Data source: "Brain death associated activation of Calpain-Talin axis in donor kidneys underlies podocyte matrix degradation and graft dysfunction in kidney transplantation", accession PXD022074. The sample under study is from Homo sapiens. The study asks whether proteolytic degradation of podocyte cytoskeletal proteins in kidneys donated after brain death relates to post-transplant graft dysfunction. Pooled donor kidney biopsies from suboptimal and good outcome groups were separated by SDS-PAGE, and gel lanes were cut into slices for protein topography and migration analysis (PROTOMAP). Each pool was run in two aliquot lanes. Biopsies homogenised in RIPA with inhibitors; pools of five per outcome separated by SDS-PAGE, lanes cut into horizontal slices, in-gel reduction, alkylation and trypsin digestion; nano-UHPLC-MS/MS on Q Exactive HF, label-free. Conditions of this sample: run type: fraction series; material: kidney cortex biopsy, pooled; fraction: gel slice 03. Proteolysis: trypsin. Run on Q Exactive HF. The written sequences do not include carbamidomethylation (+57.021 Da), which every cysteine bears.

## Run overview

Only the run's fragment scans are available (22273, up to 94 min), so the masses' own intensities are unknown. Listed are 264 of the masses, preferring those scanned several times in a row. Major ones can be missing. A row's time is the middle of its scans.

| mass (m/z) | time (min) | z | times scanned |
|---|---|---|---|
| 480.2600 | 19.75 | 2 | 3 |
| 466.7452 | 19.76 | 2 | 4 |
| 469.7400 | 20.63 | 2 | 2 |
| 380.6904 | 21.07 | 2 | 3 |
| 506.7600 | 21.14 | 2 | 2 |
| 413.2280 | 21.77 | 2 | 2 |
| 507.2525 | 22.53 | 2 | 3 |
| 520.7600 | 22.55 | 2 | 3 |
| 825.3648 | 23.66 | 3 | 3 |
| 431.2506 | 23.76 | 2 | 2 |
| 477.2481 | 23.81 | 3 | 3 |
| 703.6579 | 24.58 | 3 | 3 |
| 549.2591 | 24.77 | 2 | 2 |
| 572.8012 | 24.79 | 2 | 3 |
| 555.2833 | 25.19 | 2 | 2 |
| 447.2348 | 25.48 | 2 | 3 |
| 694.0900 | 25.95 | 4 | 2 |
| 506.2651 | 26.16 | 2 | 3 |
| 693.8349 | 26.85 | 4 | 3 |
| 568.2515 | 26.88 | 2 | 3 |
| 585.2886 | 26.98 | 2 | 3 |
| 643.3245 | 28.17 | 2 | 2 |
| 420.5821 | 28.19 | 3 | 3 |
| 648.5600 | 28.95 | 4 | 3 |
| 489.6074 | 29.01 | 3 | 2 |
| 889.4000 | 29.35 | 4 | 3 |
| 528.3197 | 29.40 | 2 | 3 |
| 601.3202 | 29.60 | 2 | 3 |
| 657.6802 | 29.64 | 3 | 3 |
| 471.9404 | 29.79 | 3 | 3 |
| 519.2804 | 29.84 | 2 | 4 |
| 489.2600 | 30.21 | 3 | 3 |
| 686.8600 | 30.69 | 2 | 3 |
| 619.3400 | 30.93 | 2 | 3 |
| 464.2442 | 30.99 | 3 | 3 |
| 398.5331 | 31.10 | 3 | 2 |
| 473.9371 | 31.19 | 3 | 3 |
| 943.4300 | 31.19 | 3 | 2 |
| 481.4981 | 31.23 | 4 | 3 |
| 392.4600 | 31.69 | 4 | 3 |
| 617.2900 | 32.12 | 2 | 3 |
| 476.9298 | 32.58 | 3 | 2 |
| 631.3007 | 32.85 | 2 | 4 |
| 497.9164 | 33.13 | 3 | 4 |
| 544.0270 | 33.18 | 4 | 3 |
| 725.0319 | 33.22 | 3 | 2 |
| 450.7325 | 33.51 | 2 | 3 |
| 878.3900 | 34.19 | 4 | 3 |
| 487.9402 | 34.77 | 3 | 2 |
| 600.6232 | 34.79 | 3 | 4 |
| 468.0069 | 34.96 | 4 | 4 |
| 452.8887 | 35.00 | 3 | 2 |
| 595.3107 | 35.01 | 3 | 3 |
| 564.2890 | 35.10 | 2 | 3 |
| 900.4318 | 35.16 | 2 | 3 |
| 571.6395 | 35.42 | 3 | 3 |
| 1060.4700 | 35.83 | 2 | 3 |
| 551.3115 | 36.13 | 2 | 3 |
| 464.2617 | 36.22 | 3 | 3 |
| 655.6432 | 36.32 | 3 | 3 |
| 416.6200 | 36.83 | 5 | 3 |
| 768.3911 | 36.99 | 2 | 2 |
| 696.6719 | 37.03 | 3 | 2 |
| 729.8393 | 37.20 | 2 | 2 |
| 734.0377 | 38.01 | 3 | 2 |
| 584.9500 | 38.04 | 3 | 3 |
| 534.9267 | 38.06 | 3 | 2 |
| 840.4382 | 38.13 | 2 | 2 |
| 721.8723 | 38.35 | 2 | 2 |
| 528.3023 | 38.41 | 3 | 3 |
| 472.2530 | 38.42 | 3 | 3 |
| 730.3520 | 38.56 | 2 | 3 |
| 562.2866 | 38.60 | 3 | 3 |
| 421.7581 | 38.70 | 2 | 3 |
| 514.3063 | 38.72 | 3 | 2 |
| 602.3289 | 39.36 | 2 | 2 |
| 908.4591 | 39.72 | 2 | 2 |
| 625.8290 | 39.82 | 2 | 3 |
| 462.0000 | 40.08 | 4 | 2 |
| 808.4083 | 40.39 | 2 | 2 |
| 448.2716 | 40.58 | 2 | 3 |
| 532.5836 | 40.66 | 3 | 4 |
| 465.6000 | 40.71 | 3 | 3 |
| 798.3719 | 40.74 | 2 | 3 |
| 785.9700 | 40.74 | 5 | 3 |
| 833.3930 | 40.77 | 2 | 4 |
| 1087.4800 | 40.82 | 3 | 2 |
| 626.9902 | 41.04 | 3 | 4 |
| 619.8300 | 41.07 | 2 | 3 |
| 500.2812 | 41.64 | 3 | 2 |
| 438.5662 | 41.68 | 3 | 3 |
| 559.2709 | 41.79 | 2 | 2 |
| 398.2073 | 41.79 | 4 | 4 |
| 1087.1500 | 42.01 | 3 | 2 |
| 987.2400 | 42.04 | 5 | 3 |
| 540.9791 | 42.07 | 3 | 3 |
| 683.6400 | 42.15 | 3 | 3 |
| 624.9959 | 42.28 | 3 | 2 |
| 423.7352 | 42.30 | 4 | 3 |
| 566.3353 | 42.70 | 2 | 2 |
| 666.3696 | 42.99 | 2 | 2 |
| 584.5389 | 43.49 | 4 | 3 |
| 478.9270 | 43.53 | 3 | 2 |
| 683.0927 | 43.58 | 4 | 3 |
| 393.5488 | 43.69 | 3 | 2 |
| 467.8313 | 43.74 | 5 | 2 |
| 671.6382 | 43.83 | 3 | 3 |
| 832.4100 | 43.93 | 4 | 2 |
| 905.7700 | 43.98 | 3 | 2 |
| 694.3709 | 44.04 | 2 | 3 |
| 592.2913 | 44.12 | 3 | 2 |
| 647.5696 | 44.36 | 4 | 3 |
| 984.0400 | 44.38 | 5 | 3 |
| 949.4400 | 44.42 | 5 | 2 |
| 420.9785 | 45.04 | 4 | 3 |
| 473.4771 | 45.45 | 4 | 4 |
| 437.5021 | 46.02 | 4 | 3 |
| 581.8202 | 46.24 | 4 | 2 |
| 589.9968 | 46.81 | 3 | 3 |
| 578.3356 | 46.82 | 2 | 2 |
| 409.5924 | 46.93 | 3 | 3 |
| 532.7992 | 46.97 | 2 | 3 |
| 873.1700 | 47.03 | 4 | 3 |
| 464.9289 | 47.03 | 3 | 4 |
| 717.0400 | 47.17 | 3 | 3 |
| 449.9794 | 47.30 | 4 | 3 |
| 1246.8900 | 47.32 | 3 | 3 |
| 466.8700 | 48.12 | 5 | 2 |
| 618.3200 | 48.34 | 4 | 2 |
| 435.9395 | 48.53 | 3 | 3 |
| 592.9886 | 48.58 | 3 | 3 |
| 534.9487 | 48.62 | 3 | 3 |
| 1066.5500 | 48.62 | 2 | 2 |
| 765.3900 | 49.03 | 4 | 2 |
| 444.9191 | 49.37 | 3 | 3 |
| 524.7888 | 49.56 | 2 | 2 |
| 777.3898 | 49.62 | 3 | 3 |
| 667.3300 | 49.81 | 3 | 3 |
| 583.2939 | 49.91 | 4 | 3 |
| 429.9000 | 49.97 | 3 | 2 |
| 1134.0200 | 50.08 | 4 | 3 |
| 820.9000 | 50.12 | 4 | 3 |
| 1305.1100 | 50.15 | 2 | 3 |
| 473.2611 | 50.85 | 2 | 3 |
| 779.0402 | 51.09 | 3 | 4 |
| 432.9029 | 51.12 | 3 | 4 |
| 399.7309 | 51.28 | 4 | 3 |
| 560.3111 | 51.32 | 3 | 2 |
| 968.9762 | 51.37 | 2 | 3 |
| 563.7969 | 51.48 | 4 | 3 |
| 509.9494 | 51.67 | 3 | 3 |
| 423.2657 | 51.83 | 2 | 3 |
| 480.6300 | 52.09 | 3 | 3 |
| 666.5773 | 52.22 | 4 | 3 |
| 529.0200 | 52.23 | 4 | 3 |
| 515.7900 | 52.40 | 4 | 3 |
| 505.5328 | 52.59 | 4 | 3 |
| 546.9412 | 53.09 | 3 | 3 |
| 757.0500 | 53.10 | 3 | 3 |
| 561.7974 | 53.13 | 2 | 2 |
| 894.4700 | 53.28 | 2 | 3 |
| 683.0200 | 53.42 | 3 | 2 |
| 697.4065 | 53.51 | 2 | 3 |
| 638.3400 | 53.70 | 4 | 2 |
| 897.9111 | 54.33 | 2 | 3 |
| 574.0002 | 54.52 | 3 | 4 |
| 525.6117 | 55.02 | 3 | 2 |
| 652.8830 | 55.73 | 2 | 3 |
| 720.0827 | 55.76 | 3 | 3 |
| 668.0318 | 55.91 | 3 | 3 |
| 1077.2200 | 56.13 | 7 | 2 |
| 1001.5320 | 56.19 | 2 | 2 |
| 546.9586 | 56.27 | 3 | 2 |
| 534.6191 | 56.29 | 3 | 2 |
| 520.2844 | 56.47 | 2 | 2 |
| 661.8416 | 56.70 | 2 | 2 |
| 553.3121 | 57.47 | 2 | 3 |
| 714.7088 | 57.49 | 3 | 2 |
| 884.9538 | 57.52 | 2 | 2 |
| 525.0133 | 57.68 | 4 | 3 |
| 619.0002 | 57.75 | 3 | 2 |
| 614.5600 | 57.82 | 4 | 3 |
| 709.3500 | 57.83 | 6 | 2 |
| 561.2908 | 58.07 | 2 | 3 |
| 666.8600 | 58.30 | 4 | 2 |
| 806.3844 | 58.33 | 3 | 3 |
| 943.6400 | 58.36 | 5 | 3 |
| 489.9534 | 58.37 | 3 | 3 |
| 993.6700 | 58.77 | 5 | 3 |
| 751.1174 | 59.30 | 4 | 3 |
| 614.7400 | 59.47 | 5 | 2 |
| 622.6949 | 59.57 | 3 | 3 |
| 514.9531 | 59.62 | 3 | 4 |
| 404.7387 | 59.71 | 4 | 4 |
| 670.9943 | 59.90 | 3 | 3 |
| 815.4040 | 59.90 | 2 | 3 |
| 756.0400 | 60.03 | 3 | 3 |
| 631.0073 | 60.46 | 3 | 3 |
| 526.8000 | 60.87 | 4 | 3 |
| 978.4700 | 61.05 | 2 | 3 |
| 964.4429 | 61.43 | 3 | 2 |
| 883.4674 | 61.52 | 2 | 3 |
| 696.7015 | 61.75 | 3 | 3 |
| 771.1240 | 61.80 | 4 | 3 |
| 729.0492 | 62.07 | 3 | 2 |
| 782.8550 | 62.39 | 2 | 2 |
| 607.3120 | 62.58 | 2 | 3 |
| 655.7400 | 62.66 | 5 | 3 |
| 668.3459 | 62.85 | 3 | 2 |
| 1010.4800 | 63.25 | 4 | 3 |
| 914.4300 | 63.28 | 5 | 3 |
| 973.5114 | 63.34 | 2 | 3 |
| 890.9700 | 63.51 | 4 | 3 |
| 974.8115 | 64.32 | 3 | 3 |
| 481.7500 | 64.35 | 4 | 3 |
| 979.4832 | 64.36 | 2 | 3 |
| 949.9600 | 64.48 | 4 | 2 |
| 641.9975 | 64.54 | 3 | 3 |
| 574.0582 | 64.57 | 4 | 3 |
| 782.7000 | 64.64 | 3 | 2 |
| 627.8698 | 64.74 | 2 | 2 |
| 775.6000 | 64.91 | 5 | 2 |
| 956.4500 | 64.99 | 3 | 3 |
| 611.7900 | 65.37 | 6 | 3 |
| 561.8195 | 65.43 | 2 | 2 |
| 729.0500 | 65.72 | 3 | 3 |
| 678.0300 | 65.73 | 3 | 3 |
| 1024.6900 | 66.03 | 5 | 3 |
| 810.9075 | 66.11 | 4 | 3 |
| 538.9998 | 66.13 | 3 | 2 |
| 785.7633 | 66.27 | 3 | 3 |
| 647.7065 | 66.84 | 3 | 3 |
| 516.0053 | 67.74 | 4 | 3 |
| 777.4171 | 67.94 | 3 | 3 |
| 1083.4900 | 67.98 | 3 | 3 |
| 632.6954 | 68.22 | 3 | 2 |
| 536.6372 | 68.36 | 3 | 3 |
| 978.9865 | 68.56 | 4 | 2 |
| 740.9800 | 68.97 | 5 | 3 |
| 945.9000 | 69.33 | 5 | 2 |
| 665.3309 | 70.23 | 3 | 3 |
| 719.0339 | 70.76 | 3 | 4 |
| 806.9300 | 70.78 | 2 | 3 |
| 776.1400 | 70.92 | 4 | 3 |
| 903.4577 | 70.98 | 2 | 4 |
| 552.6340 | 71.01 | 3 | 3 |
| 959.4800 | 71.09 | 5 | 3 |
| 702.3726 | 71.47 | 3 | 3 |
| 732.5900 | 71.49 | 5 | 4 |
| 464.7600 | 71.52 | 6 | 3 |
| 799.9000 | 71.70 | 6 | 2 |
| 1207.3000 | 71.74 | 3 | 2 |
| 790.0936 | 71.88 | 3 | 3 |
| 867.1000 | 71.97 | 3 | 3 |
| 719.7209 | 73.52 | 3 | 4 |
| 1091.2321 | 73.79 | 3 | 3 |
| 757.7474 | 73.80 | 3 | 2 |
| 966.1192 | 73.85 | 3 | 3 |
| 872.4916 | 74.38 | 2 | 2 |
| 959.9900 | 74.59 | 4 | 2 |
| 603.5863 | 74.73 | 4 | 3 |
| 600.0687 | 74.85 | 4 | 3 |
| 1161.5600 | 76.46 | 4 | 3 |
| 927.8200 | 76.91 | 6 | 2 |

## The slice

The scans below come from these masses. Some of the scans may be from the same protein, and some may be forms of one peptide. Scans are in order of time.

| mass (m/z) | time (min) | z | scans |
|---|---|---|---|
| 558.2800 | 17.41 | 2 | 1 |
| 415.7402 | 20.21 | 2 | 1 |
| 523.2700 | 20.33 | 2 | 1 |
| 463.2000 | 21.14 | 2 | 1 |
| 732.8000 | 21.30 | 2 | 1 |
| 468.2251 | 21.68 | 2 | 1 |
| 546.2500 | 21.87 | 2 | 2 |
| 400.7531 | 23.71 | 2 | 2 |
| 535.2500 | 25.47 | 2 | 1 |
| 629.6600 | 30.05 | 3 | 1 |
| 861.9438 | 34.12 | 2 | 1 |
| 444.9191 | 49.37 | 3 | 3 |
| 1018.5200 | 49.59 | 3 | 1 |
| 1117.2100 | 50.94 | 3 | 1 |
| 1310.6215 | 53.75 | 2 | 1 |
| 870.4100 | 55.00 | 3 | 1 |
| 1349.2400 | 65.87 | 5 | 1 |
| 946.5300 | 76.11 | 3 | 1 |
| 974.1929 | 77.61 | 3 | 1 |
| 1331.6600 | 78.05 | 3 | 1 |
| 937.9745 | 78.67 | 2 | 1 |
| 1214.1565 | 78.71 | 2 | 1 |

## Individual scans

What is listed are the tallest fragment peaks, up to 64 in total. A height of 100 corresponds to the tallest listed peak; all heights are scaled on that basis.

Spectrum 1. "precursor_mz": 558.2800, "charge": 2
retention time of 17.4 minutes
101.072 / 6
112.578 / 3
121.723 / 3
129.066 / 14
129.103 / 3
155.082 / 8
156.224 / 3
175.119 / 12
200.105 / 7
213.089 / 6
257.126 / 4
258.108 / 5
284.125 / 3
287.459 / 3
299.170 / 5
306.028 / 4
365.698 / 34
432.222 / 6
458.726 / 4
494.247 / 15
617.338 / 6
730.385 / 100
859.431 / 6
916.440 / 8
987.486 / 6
Call: QQAAREQER
Conf.: high
Peak labels:
mz,ion
175.119,y1
432.222,y3
859.431,y7
987.486,y8
494.247,y8^2
257.126,b2
101.072,a1

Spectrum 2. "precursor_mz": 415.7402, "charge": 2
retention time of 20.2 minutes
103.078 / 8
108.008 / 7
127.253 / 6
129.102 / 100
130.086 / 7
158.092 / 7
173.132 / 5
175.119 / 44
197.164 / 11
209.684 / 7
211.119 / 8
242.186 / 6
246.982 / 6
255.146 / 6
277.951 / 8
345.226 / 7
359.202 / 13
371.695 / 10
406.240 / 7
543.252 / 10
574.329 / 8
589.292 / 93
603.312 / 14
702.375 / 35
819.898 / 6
Call: KITESPR
Conf.: fairly high
Peak labels:
mz,ion
175.119,y1
359.202,y3
589.292,y5
702.375,y6
242.186,b2
158.092,y1-NH3
255.146,y2-NH3

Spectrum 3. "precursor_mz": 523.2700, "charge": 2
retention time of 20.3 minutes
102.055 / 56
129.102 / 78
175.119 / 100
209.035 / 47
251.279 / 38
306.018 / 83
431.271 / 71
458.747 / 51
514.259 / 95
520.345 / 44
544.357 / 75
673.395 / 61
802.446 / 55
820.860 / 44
Call: ENEELKQR
Conf.: high
Peak labels:
mz,ion
175.119,y1
431.271,y3
544.357,y4
673.395,y5
802.446,y6
458.747,y7^2
102.055,a1
514.259,prec-H2O^2

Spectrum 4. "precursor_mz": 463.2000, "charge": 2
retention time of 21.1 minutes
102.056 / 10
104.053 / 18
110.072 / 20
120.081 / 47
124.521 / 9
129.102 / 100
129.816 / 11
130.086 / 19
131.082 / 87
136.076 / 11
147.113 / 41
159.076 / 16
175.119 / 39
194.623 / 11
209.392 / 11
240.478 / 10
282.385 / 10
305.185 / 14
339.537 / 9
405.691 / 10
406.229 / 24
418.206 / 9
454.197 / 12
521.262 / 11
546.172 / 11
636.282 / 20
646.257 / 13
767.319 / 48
Call: SAMDDTGTK
Conf.: high
Peak labels:
mz,ion
147.113,y1
305.185,y3
406.229,y4
521.262,y5
636.282,y6
767.319,y7
159.076,b2
129.102,y1-H2O
130.086,y1-NH3
131.082,a2
454.197,prec-H2O^2
104.053,immonium M

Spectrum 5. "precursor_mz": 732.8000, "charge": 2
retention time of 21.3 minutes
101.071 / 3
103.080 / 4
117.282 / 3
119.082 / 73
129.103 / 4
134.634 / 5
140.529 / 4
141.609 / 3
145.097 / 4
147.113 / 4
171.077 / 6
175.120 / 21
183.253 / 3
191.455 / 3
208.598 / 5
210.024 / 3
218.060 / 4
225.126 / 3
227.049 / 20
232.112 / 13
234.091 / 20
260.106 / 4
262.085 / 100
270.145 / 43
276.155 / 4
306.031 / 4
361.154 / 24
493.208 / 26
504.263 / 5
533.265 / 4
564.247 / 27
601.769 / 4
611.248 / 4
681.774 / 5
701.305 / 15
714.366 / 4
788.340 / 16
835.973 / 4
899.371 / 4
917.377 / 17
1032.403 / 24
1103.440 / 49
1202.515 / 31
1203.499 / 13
Call: TCVADESHAGCEK via the M+1 peak
Conf.: fairly high
Peak labels:
mz,ion
147.113,y1
276.155,y2
493.208,y4
564.247,y5
701.305,y6
788.340,y7
917.377,y8
1032.403,y9
1103.440,y10
1202.515,y11
681.774,y12^2
262.085,b2
361.154,b3
129.103,y1-H2O
899.371,y8-H2O
234.091,a2
218.060,internal GC
232.112,internal CV-CO
260.106,internal CV

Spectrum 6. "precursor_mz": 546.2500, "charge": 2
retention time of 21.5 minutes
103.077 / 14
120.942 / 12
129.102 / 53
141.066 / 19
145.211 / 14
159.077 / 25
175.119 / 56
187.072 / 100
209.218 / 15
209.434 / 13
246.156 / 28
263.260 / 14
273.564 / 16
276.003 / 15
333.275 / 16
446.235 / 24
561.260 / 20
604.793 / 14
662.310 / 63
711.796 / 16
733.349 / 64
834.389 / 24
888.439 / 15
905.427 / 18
Call: GEATATDAEAR
Conf.: high
Peak labels:
mz,ion
175.119,y1
246.156,y2
446.235,y4
561.260,y5
662.310,y6
733.349,y7
834.389,y8
905.427,y9
187.072,b2
159.077,a2

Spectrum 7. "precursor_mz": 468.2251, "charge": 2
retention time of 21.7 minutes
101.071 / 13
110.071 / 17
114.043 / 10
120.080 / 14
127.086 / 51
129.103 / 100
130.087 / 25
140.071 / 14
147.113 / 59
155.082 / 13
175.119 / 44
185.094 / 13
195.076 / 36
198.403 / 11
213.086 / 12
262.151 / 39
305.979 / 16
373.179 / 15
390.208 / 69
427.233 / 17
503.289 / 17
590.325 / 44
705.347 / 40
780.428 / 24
Call: ETDSIQSR
Conf.: high
Peak labels:
mz,ion
175.119,y1
262.151,y2
390.208,y3
503.289,y4
590.325,y5
705.347,y6
373.179,y3-NH3
213.086,b2-H2O
101.071,immonium Q

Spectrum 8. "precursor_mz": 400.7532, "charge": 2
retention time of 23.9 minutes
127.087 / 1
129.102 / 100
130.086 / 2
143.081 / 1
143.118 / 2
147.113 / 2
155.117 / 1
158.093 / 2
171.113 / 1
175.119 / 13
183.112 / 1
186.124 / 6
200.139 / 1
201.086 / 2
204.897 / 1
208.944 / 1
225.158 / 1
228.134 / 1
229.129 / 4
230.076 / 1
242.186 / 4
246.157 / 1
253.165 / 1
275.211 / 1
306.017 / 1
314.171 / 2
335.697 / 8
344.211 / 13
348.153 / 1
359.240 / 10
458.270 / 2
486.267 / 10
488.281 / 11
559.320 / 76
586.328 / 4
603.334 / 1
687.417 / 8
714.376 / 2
Call: LKAEIAR
Conf.: high
Peak labels:
mz,ion
175.119,y1
246.157,y2
359.240,y3
488.281,y4
559.320,y5
687.417,y6
344.211,y6^2
242.186,b2
158.093,y1-NH3
229.129,y2-NH3
335.697,y6-NH3^2
225.158,b2-NH3
200.139,internal KA
201.086,internal AE
314.171,internal AEI

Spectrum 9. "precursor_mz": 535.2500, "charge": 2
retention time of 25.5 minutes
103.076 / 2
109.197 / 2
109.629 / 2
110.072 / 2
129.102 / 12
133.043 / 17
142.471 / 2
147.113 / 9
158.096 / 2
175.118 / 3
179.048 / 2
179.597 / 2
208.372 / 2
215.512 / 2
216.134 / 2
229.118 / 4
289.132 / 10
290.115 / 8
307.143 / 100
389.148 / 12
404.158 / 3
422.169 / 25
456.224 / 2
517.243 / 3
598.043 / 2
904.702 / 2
Call: unidentified

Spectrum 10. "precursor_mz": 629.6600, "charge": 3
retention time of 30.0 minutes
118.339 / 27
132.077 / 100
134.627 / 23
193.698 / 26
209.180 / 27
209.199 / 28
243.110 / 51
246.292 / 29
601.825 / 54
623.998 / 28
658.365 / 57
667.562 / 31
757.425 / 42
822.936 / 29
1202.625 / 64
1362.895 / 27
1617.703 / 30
Call: NQNSQISTEKVNQLQR
Conf.: fairly high
Peak labels:
mz,ion
658.365,y5
757.425,y6
1202.625,y10
601.825,y10^2
822.936,y14^2
243.110,b2

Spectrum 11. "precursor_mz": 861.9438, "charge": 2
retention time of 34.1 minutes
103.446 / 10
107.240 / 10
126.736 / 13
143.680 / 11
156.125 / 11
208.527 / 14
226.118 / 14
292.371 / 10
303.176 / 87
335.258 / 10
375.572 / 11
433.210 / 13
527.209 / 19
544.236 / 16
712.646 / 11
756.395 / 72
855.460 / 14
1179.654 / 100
Call: DKDGQPQVVPVAADQR
Conf.: fairly high
Peak labels:
mz,ion
303.176,y2
756.395,y7
855.460,y8
1179.654,y11
544.236,b5
226.118,b2-H2O
527.209,b5-NH3

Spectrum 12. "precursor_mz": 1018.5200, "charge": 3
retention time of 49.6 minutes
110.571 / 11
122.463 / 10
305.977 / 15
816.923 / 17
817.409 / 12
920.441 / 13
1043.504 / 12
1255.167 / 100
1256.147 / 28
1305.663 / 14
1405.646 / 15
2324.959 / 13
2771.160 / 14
Call: DKDGQPQVVPVAADQREVTVYNLEPER via the M+1 peak
Conf.: low
Peak labels:
mz,ion
920.441,y7
816.923,y13^2
1255.167,y22^2
1305.663,b13

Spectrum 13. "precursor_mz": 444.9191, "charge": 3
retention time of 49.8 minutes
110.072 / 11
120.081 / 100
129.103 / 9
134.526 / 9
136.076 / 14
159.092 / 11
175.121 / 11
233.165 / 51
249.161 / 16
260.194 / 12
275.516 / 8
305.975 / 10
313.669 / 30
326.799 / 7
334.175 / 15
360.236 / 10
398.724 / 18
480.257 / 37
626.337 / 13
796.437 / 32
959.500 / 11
Call: FLLYGLHEGKR
Conf.: high
Peak labels:
mz,ion
175.121,y1
360.236,y3
626.337,y5
313.669,y5^2
796.437,y7
398.724,y7^2
959.500,y8
480.257,y8^2
233.165,a2
334.175,internal LYG
110.072,immonium H
120.081,immonium F
136.076,immonium Y

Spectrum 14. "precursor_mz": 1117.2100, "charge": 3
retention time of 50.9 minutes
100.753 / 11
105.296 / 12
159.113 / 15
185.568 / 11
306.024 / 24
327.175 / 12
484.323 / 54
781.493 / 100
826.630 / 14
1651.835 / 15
Call: SVEYEGDLKSGTAETEPVEQDSSQPSLPLVR via the M+2 peak
Conf.: low
Peak labels:
mz,ion
484.323,y4
781.493,y7
1651.835,y15
159.113,a2

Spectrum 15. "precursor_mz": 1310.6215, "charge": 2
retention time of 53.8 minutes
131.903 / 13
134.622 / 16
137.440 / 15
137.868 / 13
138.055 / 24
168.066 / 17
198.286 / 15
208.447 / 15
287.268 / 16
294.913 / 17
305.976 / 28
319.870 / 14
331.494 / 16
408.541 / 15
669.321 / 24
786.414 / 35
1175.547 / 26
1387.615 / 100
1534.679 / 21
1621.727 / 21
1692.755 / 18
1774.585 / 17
Call: ETGLQGTQLASFPDTCQPASLNER
Conf.: fairly high
Peak labels:
mz,ion
786.414,y7
1175.547,y10
1387.615,y12
1534.679,y13
1621.727,y14
1692.755,y15
669.321,b7-H2O

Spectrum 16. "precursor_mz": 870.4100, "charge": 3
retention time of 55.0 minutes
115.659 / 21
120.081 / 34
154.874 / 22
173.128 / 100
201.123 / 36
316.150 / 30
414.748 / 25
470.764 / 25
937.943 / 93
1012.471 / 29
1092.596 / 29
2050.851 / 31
Call: SLDFGDVPIDSDVHVSSTCSEITK via the M+1 peak
Conf.: low
Peak labels:
mz,ion
1012.471,y9
937.943,y17^2
201.123,b2
316.150,b3
173.128,a2
120.081,immonium F

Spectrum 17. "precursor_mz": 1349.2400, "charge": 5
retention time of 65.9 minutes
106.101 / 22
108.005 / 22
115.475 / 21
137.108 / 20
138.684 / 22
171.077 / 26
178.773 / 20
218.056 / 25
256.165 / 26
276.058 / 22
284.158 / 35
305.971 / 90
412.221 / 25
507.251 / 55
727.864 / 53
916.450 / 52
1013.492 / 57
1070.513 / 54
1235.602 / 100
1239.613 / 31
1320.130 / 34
Call: no confident match

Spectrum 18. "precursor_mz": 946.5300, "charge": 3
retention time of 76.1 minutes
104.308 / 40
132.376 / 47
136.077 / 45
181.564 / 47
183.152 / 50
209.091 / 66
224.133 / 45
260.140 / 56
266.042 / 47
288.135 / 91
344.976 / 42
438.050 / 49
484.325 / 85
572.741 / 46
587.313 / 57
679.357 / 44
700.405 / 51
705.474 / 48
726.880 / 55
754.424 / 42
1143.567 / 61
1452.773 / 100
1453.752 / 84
Call: TWVTLKAEQTILPLVDEALQHTTTK via the M+1 peak
Conf.: low
Peak labels:
mz,ion
587.313,y5
1143.567,y10
1452.773,y13
288.135,b2
260.140,a2

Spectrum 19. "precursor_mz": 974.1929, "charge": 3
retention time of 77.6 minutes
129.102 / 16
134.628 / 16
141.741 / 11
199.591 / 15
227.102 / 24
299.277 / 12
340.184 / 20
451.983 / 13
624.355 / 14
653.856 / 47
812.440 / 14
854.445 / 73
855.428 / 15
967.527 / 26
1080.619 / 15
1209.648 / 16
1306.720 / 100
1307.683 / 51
Call: ESSSSLVLKEILQEAPELITEQLAHR
Conf.: low
Peak labels:
mz,ion
624.355,y5
854.445,y7
967.527,y8
1080.619,y9
1209.648,y10
1306.720,y11
653.856,y11^2
227.102,internal PE
340.184,internal PEL

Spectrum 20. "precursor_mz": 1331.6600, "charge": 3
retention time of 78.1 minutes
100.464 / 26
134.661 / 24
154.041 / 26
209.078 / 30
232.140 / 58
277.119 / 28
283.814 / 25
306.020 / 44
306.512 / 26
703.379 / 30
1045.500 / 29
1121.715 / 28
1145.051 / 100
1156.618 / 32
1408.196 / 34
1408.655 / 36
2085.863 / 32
Call: FETILENCGLPSILDGPGPFTVFAPSNEAVDSLRDGR via the M+2 peak
Conf.: low
Close rivals: FETILENCGLPSILDGPGPFTVFAPSN[Deamidated]EAVDSLRDGR via the M+1 peak, very low; FETILEN[Deamidated]CGLPSILDGPGPFTVFAPSNEAVDSLRDGR via the M+1 peak, very low
A deamidated peptide is hard to tell from a heavier isotope of the unmodified one.
Peak labels (top candidate):
mz,ion
232.140,y2
703.379,y6
1145.051,y22^2
277.119,b2

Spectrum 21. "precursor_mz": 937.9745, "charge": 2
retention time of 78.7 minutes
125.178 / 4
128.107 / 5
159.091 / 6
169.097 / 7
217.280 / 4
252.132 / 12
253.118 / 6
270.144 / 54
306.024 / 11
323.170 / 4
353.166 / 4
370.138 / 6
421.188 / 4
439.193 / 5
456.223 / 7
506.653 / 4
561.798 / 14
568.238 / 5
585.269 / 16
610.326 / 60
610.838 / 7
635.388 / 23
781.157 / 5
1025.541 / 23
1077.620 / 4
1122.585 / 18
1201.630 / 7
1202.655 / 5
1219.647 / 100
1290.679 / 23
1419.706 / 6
Call: [Acetyl]-LNWEAPPGAFDSFLLR
Conf.: very low
Peak labels:
mz,ion
635.388,y5
1025.541,y9
1122.585,y10
561.798,y10^2
1219.647,y11
610.326,y11^2
1290.679,y12
1419.706,y13
270.144,b2
456.223,b3
585.269,b4
1201.630,y11-H2O
252.132,b2-H2O
253.118,b2-NH3
439.193,b3-NH3
568.238,b4-NH3
128.107,a1
169.097,internal AP
323.170,internal APPG
159.091,immonium W

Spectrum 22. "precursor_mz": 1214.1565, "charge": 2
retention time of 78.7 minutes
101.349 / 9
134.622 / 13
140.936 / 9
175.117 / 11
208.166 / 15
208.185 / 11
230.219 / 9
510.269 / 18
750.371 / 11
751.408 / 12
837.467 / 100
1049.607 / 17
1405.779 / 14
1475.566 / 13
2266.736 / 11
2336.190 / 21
Call: GDVPGGQGLLQQLDLVPAFSLFR
Conf.: low
Peak labels:
mz,ion
175.117,y1
837.467,y7
1049.607,y9
1405.779,y12
510.269,internal PGGQGL

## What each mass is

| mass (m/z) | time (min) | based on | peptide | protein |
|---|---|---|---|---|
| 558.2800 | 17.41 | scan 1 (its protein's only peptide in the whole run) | QQAAREQER | GNL3L (rests on one peptide) |
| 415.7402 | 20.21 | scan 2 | KITESPR | TP53BP1 |
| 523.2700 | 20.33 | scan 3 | ENEELKQR | TPR |
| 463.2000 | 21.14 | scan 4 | SAMDDTGTK | TNXB |
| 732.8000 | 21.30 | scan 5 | TCVADESHAGCEK via the M+1 peak | ALB of Bos taurus, a contaminant |
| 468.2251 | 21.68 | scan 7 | ETDSIQSR | ROCK2 |
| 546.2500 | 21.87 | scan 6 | GEATATDAEAR | PCNT |
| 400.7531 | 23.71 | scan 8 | LKAEIAR | TPR (or a close relative) |
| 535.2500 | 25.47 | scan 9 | unknown | - |
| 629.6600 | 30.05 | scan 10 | NQNSQISTEKVNQLQR | ROCK2 |
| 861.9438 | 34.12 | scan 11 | DKDGQPQVVPVAADQR | TNXB |
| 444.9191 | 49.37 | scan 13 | FLLYGLHEGKR | TNXB (or a close relative) |
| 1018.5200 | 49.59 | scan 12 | DKDGQPQVVPVAADQREVTVYNLEPER via the M+1 peak (uncertain) | TNXB, if the peptide is right |
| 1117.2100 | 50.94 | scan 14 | SVEYEGDLKSGTAETEPVEQDSSQPSLPLVR via the M+2 peak (uncertain) | TP53BP1, if the peptide is right |
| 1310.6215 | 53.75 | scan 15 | ETGLQGTQLASFPDTCQPASLNER | PRUNE2 |
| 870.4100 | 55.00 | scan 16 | SLDFGDVPIDSDVHVSSTCSEITK via the M+1 peak (uncertain) | PRUNE2, if the peptide is right |
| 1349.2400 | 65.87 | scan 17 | unknown | - |
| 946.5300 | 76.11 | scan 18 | TWVTLKAEQTILPLVDEALQHTTTK via the M+1 peak (uncertain) | LAMA2, if the peptide is right |
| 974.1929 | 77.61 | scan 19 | ESSSSLVLKEILQEAPELITEQLAHR (uncertain) | PRUNE2, if the peptide is right |
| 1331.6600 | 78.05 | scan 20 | FETILENCGLPSILDGPGPFTVFAPSNEAVDSLRDGR via the M+2 peak (only a guess) | STAB1, if the peptide is right |
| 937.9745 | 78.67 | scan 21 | [Acetyl]-LNWEAPPGAFDSFLLR (only a guess) | TNXB (or a close relative), if the peptide is right |
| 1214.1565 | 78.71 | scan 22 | GDVPGGQGLLQQLDLVPAFSLFR (uncertain) | STAB1, if the peptide is right |

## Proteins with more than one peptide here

- Scans 3 and 8: 2 peptides of Nucleoprotein TPR (TPR, P12270). These scans cover residues 1378-1384 and 1577-1584 of its 2363 residues. 1 of the peptides could also come from a close relative.
- Scans 4, 11 and 13: 3 peptides of Tenascin-X (TNXB, P22105). These scans cover residues 1510-1525, 1763-1771 and 3622-3632 of its 4244 residues. 1 of the peptides could also come from a close relative. Scans 12 and 21 may belong here too.
- Scans 7 and 10: 2 peptides of Rho-associated protein kinase 2 (ROCK2, O75116). These scans cover residues 430-437 and 547-562 of its 1388 residues.